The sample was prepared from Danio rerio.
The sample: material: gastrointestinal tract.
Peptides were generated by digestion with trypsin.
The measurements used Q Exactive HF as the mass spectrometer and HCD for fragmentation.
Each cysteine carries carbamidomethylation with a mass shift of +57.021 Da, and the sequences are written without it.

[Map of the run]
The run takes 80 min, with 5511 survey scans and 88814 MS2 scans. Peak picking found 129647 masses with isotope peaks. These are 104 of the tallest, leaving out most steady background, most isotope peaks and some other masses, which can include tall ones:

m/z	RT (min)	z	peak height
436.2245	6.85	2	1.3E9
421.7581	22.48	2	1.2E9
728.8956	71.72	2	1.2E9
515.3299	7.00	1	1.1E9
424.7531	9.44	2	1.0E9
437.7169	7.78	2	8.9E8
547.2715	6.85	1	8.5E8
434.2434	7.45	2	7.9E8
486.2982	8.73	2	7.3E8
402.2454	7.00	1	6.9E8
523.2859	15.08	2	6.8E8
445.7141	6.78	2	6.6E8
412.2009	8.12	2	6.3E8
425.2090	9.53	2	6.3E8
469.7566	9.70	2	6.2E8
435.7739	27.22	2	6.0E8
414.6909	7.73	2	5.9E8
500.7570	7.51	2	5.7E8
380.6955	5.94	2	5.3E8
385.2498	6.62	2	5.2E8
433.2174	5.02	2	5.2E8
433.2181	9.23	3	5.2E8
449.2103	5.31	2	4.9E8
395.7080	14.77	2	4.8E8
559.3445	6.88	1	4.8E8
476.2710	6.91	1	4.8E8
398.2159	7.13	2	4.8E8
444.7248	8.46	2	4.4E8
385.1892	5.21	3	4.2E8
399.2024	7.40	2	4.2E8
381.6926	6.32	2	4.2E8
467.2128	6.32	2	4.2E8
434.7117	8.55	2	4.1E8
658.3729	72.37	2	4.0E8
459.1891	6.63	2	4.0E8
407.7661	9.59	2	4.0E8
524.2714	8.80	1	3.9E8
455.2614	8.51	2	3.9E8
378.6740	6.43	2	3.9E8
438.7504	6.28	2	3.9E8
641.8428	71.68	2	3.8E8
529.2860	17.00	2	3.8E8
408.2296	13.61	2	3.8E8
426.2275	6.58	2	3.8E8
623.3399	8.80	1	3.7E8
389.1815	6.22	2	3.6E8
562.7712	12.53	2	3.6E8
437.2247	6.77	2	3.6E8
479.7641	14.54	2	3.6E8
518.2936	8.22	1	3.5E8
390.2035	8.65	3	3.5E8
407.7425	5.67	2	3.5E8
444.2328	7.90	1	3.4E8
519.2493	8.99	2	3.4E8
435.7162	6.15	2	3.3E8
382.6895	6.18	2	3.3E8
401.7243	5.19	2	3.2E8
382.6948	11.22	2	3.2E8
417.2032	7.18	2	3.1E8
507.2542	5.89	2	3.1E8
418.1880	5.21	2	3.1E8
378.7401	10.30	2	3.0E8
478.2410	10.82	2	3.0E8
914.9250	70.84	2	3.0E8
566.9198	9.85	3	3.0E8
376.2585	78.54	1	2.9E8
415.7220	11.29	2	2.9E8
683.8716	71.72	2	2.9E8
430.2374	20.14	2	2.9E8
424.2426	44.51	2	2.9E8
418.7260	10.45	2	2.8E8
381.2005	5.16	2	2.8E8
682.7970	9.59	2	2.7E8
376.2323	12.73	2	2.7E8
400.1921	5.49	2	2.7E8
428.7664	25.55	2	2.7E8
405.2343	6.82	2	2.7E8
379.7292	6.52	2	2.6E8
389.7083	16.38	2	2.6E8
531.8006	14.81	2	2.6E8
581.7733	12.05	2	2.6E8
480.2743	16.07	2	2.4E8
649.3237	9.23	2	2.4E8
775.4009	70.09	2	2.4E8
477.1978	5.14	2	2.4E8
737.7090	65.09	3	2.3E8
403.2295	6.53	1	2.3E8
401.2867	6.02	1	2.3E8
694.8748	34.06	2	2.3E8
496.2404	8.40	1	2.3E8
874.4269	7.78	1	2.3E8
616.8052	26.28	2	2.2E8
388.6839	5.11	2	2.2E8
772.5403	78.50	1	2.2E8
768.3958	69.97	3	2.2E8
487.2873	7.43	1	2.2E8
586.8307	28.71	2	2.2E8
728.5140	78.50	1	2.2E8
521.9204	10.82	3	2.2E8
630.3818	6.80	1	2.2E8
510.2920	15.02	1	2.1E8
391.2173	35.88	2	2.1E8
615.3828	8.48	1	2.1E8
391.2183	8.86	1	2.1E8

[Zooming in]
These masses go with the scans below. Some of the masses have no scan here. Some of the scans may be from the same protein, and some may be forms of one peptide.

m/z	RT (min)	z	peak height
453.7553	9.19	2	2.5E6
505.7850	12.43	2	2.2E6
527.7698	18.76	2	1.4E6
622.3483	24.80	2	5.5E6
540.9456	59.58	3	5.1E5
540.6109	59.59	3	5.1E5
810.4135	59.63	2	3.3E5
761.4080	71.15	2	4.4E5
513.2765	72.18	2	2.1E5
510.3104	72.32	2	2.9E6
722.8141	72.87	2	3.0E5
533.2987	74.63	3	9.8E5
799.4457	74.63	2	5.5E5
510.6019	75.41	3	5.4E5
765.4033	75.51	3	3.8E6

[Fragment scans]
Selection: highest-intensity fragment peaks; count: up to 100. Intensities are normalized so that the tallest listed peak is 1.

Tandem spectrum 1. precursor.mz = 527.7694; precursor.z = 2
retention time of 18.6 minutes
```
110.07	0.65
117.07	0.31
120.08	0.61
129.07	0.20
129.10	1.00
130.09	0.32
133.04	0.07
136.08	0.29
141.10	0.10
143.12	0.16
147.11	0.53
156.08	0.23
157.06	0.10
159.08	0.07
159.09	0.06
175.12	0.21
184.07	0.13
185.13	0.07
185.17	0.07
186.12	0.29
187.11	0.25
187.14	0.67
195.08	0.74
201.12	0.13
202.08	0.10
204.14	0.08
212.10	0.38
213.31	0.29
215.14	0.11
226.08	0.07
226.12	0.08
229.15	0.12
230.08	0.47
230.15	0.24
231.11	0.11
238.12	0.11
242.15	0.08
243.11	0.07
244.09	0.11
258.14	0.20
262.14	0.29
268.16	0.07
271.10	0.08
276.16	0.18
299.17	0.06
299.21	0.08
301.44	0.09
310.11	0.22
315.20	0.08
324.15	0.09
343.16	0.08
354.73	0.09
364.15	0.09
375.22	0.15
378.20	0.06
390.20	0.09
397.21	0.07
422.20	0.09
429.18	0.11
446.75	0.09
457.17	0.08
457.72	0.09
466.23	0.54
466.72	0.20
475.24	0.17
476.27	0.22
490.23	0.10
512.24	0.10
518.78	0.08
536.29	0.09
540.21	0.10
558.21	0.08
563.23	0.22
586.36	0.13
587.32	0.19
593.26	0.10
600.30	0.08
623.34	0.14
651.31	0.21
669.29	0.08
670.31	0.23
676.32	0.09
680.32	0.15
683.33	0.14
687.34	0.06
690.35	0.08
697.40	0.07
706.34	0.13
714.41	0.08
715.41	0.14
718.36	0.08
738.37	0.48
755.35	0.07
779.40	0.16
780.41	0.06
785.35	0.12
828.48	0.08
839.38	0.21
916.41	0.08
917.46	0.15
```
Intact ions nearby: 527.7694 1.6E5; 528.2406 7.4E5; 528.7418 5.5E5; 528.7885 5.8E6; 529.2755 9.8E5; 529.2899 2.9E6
Labelled peaks: 147.11 [y1+ +K] | 276.16 [y2+ +E] | 375.22 [y3+ +V] | 917.46 [y7+] | 324.15 [b2+ +HW] | 680.32 [b5+ +NEL] | 779.40 [b6+ +V] | 390.20 [b6++] | 129.10 [y1-H2O+] | 130.09 [y1-NH3+] | 258.14 [y2-H2O+] | 110.07 [immonium H] | 159.09 [immonium W]
Top candidate: HWNELVEK (confident)
Source protein: Aminopeptidase (erap2, B1H1J0)

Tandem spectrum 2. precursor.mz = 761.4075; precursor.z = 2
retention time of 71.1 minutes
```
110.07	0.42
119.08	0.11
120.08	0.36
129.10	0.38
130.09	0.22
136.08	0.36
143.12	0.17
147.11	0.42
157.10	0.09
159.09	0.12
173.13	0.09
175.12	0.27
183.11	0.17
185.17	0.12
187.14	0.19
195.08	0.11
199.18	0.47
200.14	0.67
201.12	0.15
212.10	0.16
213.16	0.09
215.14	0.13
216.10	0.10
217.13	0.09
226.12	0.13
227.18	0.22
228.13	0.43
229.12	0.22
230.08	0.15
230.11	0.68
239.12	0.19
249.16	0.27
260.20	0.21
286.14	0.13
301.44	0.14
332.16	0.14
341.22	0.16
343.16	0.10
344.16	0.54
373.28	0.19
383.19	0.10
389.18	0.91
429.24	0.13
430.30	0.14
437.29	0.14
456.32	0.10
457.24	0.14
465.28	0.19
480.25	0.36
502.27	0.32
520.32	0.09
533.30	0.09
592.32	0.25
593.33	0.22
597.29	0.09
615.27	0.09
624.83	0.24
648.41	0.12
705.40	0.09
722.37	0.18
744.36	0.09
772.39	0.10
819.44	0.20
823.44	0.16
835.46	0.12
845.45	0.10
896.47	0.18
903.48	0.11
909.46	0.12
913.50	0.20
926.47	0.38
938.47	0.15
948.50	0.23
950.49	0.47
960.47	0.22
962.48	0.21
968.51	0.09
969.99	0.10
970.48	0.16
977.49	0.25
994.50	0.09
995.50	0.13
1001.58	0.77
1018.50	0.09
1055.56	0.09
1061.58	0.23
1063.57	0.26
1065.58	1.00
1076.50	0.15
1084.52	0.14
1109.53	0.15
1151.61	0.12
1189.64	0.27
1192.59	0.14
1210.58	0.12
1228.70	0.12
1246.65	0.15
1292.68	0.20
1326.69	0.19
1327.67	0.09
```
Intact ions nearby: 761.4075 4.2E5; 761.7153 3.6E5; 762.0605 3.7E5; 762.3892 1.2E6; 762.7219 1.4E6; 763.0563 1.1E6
Labelled peaks: 175.12 [y1+ +R] | 968.51 [y8+] | 1065.58 [y9+ +P] | 533.30 [y9++] | 1292.68 [y11+ +NL] | 230.11 [b2+ +TQ] | 344.16 [b3+ +N] | 457.24 [b4+ +L] | 1001.58 [y9-CH4SO+] | 1228.70 [y11-CH4SO+] | 212.10 [b2-H2O+] | 429.24 [a4+] | 136.08 [immonium Y]
Top candidate: TQNLPSLIYM[Oxidation]VAR (probable)
Source protein: Aminopeptidase (erap2, B1H1J0)
Further peaks fit a co-eluting peptide: INNSPQNWHQLENIGNFVR [z=3] - 228.13 [b2+] | 592.32 [y5+] | 705.40 [y6+] | 819.44 [y7+] | 948.50 [y8+] | 1061.58 [y9+] | 1189.64 [y10+] | 1326.69 [y11+]

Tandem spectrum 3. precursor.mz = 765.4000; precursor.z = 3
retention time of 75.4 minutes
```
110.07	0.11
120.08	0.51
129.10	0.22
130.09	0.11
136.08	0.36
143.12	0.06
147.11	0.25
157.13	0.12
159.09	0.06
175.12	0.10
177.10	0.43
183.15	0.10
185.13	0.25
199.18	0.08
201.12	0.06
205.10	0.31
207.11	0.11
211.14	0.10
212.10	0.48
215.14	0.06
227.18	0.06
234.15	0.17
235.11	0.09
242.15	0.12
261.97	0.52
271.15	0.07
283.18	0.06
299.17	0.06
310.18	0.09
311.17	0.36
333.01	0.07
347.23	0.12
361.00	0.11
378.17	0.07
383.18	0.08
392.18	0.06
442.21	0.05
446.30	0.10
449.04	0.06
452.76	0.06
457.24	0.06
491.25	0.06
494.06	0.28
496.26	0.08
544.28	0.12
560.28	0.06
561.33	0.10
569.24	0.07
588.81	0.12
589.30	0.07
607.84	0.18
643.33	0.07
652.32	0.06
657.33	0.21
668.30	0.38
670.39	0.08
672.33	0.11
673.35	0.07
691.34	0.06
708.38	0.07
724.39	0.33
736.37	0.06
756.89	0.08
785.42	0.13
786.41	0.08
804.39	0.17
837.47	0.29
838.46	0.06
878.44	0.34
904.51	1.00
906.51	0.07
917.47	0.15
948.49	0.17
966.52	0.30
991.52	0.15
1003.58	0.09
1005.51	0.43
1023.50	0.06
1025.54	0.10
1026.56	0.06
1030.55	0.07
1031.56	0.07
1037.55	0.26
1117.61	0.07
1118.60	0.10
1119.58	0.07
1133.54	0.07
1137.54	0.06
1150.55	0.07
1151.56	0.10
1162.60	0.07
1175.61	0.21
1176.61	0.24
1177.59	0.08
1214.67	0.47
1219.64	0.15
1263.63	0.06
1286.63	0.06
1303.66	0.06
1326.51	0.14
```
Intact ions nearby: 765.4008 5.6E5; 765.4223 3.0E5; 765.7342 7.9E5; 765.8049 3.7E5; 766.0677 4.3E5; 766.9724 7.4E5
Labelled peaks: 147.11 [y1+ +K] | 310.18 [y2+ +Y] | 457.24 [y3+ +F] | 544.28 [y4+ +S] | 672.33 [y5+ +Q] | 785.42 [y6+ +L] | 948.49 [y7+ +Y] | 1005.51 [y8+ +G] | 1118.60 [y9+ +L] | 1175.61 [y10+ +G] | 1303.66 [y11+ +Q] | 569.24 [b5+] | 668.30 [b6+ +V] | 383.18 [b7++ +P] | 878.44 [b8+ +L] | 991.52 [b9+ +L] | 496.26 [b9++] | 1119.58 [b10+ +Q] | 560.28 [b10++] | 1176.61 [b11+ +G] | 588.81 [b11++] | 129.10 [y1-H2O+] | 130.09 [y1-NH3+] | 1286.63 [y11-NH3+] | 643.33 [y11-H2O++] | 1030.55 [y18-H2O++] | 299.17 [int(LQG)] | 311.17 [int(NVP)] | 110.07 [immonium H] | 120.08 [immonium F] | 136.08 [immonium Y]
Top candidate: SETHNVPLLQGLGYLQSFYK (confident)
Source protein: Aminopeptidase (erap2, B1H1J0)

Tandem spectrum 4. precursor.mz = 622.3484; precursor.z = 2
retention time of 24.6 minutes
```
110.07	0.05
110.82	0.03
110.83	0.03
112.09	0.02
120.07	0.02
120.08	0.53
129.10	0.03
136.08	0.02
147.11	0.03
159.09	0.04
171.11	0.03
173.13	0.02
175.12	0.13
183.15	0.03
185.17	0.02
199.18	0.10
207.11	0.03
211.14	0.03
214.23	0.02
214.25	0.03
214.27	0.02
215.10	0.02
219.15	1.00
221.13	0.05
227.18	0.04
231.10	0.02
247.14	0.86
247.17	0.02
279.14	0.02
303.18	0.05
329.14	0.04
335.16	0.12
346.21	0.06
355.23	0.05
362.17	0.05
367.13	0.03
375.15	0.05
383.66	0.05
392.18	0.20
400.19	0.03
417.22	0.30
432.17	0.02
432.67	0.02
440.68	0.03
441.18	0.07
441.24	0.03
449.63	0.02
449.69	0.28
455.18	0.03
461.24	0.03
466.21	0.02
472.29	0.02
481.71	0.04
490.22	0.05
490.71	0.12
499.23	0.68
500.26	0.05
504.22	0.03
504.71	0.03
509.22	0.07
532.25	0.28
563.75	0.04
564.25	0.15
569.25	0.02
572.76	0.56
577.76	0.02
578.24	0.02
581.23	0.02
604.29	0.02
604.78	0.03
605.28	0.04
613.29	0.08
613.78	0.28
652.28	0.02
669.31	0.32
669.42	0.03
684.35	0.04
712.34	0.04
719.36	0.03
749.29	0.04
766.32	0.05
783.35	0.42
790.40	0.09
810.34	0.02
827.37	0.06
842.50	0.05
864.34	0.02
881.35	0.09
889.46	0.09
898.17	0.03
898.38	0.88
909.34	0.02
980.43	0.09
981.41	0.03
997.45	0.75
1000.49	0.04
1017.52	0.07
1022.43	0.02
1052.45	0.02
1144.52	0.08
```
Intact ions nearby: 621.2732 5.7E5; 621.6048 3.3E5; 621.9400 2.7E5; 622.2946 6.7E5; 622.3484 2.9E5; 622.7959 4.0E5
Labelled peaks: 147.11 [y1+ +K] | 719.36 [y6+] | 790.40 [y7+ +A] | 889.46 [y8+ +V] | 1017.52 [y9+ +Q] | 227.18 [b2+ +II] | 355.23 [b3+ +Q] | 129.10 [y1-H2O+] | 1000.49 [y9-NH3+] | 500.26 [y9-H2O++] | 199.18 [a2+]
Top candidate: IIQVATENVEK (probable)
Source protein: Aminopeptidase (erap2, B1H1J0)

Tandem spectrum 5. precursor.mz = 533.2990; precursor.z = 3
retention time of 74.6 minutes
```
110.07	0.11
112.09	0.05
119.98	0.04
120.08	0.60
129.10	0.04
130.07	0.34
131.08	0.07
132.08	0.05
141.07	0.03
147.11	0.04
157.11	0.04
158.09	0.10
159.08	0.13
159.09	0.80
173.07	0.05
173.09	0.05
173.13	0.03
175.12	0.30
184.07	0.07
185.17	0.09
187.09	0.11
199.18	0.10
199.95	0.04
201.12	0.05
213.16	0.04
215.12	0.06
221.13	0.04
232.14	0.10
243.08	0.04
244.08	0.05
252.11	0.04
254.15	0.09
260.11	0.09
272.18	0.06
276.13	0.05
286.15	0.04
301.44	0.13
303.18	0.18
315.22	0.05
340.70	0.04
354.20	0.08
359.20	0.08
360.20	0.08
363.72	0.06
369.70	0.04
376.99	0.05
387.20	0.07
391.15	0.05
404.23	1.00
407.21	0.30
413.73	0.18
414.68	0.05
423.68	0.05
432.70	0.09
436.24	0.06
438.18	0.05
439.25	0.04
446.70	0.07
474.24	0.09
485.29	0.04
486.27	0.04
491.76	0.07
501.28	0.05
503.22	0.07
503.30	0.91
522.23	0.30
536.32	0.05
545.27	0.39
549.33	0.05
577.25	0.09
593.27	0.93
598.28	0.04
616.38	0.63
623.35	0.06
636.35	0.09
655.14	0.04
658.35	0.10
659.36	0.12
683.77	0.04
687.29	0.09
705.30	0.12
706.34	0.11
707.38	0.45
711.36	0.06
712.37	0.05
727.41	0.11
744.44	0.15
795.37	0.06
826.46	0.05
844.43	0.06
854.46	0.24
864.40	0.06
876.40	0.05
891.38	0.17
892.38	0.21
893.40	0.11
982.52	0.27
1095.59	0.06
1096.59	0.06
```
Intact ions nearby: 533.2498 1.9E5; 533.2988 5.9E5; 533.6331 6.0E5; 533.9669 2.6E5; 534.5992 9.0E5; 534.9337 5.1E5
Labelled peaks: 175.12 [y1+ +R] | 232.14 [y2+ +G] | 303.18 [y3+ +A] | 404.23 [y4+ +T] | 503.30 [y5+ +V] | 616.38 [y6+ +L] | 744.44 [y7+ +Q] | 159.08 [b2+ +AS] | 636.35 [b6+] | 707.38 [b7+ +A] | 354.20 [b7++] | 854.46 [b8+ +F] | 982.52 [b9+ +Q] | 491.76 [b9++] | 1095.59 [b10+ +L] | 157.11 [y1-H2O+] | 158.09 [y1-NH3+] | 215.12 [y2-NH3+] | 286.15 [y3-NH3+] | 387.20 [y4-NH3+] | 485.29 [y5-H2O+] | 486.27 [y5-NH3+] | 727.41 [y7-NH3+] | 363.72 [y7-H2O++] | 141.07 [b2-H2O+] | 254.15 [b3-H2O+] | 131.08 [a2+] | 826.46 [a8+] | 173.09 [int(TA)] | 173.13 [int(SL-CO)] | 185.17 [int(LV-CO)] | 201.12 [int(SL)] | 213.16 [int(LV)] | 252.11 [int(HN)] | 276.13 [int(FQ)] | 110.07 [immonium H] | 112.09 [immonium R-NH3] | 120.08 [immonium F] | 1096.59 [b10+ M+1]
Top candidate: ASLIHNAFQLVTAGR (confident)
Source protein: Aminopeptidase (erap2, B1H1J0)

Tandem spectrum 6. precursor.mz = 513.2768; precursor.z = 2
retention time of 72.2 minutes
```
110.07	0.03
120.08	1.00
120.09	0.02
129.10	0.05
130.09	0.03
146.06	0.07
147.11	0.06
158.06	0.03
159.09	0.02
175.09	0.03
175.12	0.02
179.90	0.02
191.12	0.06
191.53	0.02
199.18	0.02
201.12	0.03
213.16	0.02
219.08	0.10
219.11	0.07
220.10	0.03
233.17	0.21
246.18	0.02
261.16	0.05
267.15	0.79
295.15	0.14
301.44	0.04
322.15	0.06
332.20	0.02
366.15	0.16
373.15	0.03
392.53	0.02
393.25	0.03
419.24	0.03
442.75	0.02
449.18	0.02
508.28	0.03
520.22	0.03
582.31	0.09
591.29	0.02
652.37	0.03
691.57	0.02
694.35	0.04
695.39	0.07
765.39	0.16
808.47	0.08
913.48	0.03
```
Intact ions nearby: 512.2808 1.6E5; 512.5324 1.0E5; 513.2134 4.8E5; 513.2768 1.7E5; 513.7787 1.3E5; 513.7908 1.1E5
Labelled peaks: 147.11 [y1+ +K] | 246.18 [y2+ +V] | 393.25 [y3+ +F] | 508.28 [y4+ +D] | 694.35 [y5+ +W] | 765.39 [y6+ +A] | 261.16 [b2+ +FL] | 332.20 [b3+ +A] | 129.10 [y1-H2O+] | 130.09 [y1-NH3+] | 233.17 [a2+] | 373.15 [int(AWD)] | 449.18 [int(WDF)] | 520.22 [int(AWDF)] | 120.08 [immonium F] | 159.09 [immonium W]
Top candidate: FLAWDFVK (probable)
Source protein: Aminopeptidase (erap2, B1H1J0)

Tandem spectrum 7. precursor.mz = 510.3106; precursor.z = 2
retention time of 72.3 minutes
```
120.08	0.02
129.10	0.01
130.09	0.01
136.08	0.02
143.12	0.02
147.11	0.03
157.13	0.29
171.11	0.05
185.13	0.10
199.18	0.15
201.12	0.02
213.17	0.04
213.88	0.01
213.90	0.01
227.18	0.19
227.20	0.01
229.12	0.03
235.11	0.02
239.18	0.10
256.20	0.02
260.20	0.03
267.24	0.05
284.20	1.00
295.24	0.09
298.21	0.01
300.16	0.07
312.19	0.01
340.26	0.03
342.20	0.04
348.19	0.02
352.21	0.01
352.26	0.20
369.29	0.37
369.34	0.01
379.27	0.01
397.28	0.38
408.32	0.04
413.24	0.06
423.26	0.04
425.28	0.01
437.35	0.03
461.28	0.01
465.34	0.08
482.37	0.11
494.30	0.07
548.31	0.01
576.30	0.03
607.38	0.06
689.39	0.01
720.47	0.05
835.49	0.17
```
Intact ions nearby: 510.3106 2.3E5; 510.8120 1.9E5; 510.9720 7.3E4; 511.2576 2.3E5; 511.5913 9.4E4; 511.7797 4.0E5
Labelled peaks: 147.11 [y1+ +K] | 260.20 [y2+ +L] | 423.26 [y3+ +Y] | 494.30 [y4+ +A] | 607.38 [y5+ +I] | 720.47 [y6+ +L] | 835.49 [y7+ +D] | 185.13 [b2+ +AL] | 300.16 [b3+ +D] | 413.24 [b4+ +L] | 129.10 [y1-H2O+] | 130.09 [y1-NH3+] | 157.13 [a2+] | 298.21 [int(LIA)] | 342.20 [int(LDL)] | 348.19 [int(IAY)] | 461.28 [int(LIAY)] | 136.08 [immonium Y]
Top candidate: ALDLIAYLK (confident)
Source protein: Aminopeptidase (erap2, B1H1J0)

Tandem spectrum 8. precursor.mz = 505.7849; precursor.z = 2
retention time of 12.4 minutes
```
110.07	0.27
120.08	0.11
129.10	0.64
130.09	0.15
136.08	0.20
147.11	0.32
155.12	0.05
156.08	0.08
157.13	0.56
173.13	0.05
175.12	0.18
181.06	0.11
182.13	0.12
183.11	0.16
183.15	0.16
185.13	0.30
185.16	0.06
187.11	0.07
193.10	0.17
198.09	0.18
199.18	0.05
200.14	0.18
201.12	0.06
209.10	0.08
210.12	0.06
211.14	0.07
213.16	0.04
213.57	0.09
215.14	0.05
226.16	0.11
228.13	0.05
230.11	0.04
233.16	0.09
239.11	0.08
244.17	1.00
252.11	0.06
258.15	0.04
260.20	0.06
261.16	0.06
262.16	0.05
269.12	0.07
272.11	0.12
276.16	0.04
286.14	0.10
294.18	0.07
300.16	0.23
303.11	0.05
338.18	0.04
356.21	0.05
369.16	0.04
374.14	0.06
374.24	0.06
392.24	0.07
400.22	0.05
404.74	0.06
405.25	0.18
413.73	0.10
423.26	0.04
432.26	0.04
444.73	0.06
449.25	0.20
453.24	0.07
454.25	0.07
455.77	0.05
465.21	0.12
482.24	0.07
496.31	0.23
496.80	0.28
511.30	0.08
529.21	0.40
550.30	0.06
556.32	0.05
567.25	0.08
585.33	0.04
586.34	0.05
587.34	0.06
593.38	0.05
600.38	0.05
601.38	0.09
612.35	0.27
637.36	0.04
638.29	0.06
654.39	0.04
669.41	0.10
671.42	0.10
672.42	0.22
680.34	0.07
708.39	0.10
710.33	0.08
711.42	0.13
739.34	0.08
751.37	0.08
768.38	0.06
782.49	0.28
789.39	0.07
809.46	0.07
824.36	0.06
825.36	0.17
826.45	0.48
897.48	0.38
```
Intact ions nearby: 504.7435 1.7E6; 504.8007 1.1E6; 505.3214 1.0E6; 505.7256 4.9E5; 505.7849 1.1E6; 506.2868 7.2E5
Labelled peaks: 147.11 [y1+ +K] | 260.20 [y2+ +L] | 374.24 [y3+ +N] | 511.30 [y4+ +H] | 612.35 [y5+ +T] | 711.42 [y6+ +V] | 356.21 [y6++] | 826.45 [y7+ +D] | 413.73 [y7++] | 897.48 [y8+ +A] | 449.25 [y8++] | 185.13 [b2+ +IA] | 300.16 [b3+ +D] | 751.37 [b7+] | 129.10 [y1-H2O+] | 130.09 [y1-NH3+] | 157.13 [a2+] | 286.14 [int(ADV)] | 338.18 [int(VTH)] | 110.07 [immonium H]
Top candidate: IADVTHNLK (confident)
Source protein: Aminopeptidase (erap2, B1H1J0)

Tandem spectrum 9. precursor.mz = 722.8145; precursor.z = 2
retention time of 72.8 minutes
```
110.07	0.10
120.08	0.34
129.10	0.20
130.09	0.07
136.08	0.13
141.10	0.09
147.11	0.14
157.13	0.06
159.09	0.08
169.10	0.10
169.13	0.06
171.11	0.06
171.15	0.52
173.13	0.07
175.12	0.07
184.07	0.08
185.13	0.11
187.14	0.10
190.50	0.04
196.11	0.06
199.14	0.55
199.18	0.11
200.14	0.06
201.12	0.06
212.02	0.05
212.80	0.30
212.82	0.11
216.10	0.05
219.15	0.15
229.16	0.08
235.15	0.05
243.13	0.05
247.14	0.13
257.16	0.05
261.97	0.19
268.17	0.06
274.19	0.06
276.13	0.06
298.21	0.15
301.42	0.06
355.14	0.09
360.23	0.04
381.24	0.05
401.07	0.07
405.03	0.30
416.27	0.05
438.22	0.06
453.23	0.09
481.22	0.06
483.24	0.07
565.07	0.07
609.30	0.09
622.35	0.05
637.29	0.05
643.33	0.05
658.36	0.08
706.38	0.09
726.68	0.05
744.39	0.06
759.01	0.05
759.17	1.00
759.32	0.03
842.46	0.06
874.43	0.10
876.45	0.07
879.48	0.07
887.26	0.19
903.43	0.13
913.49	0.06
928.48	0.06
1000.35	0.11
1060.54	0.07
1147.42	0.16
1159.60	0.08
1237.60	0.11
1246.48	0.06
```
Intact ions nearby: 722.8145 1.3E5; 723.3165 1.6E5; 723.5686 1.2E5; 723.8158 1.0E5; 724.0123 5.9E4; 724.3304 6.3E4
Labelled peaks: none made
Top candidate: no reliable match

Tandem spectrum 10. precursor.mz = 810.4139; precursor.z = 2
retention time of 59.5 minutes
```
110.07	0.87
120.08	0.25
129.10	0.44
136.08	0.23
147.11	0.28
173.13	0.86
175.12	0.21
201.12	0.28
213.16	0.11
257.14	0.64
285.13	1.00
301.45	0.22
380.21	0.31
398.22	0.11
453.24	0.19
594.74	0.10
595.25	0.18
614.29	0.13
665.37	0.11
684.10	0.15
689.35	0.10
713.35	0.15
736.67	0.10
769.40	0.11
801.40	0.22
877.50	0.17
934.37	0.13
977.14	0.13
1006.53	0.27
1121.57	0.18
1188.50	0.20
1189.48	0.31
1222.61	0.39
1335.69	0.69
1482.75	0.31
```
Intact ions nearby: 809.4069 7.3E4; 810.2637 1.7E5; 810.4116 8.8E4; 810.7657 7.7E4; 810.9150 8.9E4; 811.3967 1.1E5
Labelled peaks: 175.12 [y1+ +R] | 877.50 [y8+] | 1006.53 [y9+ +E] | 1121.57 [y10+ +D] | 1222.61 [y11+ +T] | 1335.69 [y12+ +L] | 1482.75 [y13+ +F] | 285.13 [b2+ +HF] | 398.22 [b3+ +L] | 614.29 [b5+ +TD] | 380.21 [b3-H2O+] | 257.14 [a2+] | 801.40 [prec-H2O++] | 110.07 [immonium H] | 120.08 [immonium F]
Top candidate: HFLTDEGFQSGIIR (confident)
Source protein: Aminopeptidase (erap2, B1H1J0)

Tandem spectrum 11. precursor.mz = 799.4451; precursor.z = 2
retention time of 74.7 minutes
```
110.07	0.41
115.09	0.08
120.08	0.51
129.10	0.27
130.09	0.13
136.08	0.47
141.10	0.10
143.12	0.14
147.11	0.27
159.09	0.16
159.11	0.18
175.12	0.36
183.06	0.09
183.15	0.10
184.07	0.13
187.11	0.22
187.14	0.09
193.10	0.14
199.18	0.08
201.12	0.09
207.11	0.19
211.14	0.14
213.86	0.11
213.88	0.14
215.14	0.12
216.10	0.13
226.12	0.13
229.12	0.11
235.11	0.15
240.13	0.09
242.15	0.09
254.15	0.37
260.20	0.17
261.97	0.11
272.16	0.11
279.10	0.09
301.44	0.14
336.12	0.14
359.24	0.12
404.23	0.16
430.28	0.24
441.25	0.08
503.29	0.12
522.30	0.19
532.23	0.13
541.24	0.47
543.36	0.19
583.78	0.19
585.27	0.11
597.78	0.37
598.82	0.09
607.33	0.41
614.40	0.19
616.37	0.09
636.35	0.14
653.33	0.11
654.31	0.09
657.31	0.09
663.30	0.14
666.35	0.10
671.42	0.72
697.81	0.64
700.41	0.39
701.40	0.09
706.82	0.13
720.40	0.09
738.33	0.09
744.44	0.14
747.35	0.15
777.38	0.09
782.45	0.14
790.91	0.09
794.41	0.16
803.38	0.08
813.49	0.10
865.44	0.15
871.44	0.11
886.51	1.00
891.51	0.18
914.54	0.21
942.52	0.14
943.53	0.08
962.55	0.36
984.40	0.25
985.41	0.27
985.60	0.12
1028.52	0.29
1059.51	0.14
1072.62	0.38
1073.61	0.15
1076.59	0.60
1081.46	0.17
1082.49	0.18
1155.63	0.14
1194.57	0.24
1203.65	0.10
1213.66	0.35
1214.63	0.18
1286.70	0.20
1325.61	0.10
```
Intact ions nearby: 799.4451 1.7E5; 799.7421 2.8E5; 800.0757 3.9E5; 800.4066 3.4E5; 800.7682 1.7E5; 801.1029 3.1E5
The same neutral mass as scan 5, at another charge and at about the same time. Recurring here: that scan's b6+, y1+, y4+, y5+, y6+ and y7+.
Labelled peaks: 175.12 [y1+ +R] | 404.23 [y4+ +TAG] | 503.29 [y5+ +V] | 616.37 [y6+ +L] | 744.44 [y7+ +Q] | 891.51 [y8+ +F] | 962.55 [y9+ +A] | 1076.59 [y10+ +N] | 1213.66 [y11+ +H] | 607.33 [y11++] | 720.40 [y13++ +LI] | 272.16 [b3+ +ASL] | 522.30 [b5+ +IH] | 636.35 [b6+ +N] | 598.82 [y11-NH3++] | 254.15 [b3-H2O+] | 110.07 [immonium H] | 120.08 [immonium F]
Top candidate: ASLIHNAFQLVTAGR (confident)
Source protein: Aminopeptidase (erap2, B1H1J0)

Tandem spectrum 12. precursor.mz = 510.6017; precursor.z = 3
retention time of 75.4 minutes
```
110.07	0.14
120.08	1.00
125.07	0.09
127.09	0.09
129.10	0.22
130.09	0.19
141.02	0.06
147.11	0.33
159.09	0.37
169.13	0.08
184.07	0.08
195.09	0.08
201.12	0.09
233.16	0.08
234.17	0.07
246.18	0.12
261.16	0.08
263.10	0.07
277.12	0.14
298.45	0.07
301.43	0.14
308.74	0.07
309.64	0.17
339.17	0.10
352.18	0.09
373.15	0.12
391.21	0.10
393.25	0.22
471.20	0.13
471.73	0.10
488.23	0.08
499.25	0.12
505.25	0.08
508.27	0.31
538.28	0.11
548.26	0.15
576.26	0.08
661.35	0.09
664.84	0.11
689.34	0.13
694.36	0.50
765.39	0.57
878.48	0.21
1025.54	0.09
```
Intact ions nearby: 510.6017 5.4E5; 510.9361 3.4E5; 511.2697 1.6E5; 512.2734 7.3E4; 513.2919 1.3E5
Against scan 6, the neutral mass is about 504.24 Da heavier. The peaks in common include scan 6's y1+, y2+, y3+, y4+ and y5+. Moved by the same mass: scan 6's b2+ to 765.39 (b7+ here).
Labelled peaks: 147.11 [y1+ +K] | 246.18 [y2+ +V] | 393.25 [y3+ +F] | 508.27 [y4+ +D] | 694.36 [y5+ +W] | 878.48 [y7+ +LA] | 1025.54 [y8+ +F] | 505.25 [b5+] | 765.39 [b7+ +FL] | 129.10 [y1-H2O+] | 130.09 [y1-NH3+] | 339.17 [y5-NH3++] | 488.23 [b5-NH3+] | 233.16 [int(FL-CO)] | 261.16 [int(FL)] | 263.10 [int(DF)] | 391.21 [int(PVGH)] | 538.28 [int(PVGHF)] | 110.07 [immonium H] | 120.08 [immonium F] | 159.09 [immonium W]
Top candidate: NPVGHFLAWDFVK (confident)
Source protein: Aminopeptidase (erap2, B1H1J0)

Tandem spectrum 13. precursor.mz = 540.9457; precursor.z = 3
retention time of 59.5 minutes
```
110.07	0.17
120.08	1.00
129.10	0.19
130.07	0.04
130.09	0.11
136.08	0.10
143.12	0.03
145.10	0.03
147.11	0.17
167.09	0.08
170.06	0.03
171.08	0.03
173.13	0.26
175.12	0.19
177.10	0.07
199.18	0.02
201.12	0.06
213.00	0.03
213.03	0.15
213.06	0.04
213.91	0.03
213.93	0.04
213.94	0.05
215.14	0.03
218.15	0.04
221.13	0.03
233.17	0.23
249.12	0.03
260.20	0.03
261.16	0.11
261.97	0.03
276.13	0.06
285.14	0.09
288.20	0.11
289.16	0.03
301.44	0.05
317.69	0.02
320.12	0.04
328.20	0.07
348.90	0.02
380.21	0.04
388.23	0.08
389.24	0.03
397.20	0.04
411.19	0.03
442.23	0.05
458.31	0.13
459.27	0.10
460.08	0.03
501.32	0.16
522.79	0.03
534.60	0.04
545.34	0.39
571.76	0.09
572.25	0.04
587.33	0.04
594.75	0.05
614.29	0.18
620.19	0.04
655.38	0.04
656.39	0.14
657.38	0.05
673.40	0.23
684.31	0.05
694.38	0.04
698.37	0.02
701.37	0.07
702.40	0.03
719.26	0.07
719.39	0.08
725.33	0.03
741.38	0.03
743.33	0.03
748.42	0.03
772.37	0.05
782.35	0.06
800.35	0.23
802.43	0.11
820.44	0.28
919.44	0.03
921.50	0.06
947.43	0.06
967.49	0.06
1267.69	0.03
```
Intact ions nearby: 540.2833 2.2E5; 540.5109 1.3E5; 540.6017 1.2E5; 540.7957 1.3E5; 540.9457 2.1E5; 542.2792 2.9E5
Labelled peaks: 175.12 [y1+ +R] | 288.20 [y2+ +I] | 458.31 [y4+ +GI] | 545.34 [y5+ +S] | 673.40 [y6+ +Q] | 285.14 [b2+ +HF] | 614.29 [b5+ +LTD] | 743.33 [b6+ +E] | 800.35 [b7+ +G] | 947.43 [b8+ +F] | 655.38 [y6-H2O+] | 328.20 [y6-H2O++] | 380.21 [b3-H2O+] | 725.33 [b6-H2O+] | 782.35 [b7-H2O+] | 534.60 [prec-H2O+++] | 215.14 [int(LT)] | 233.17 [int(FL-CO)] | 261.16 [int(FL)] | 276.13 [int(FQ)] | 110.07 [immonium H] | 120.08 [immonium F] | 656.39 [y6-H2O+ M+1]
Top candidate: HFLTDEGFQSGIIR isolated at M+1 (confident)
Source protein: Aminopeptidase (erap2, B1H1J0)

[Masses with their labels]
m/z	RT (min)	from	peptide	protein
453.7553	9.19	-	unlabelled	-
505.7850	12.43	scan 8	IADVTHNLK	erap2
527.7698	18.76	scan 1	HWNELVEK	erap2
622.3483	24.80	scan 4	IIQVATENVEK	erap2
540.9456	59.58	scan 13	HFLTDEGFQSGIIR isolated at M+1	erap2
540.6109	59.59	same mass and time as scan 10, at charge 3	HFLTDEGFQSGIIR	erap2
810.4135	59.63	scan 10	HFLTDEGFQSGIIR	erap2
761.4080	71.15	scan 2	TQNLPSLIYM[Oxidation]VAR	erap2
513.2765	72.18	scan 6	FLAWDFVK	erap2
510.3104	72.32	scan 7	ALDLIAYLK	erap2
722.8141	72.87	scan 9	unlabelled	-
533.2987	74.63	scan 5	ASLIHNAFQLVTAGR	erap2
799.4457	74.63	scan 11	ASLIHNAFQLVTAGR	erap2
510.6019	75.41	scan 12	NPVGHFLAWDFVK	erap2
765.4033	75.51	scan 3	SETHNVPLLQGLGYLQSFYK	erap2

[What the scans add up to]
- Scans 1, 2, 3, 4, 5, 6, 7, 8, 10, 11, 12 and 13: 10 peptides of Aminopeptidase (erap2, B1H1J0). These scans cover residues 441-454, 634-648, 654-682, 689-697, 826-851, 853-860 and 904-914 of its 931 residues.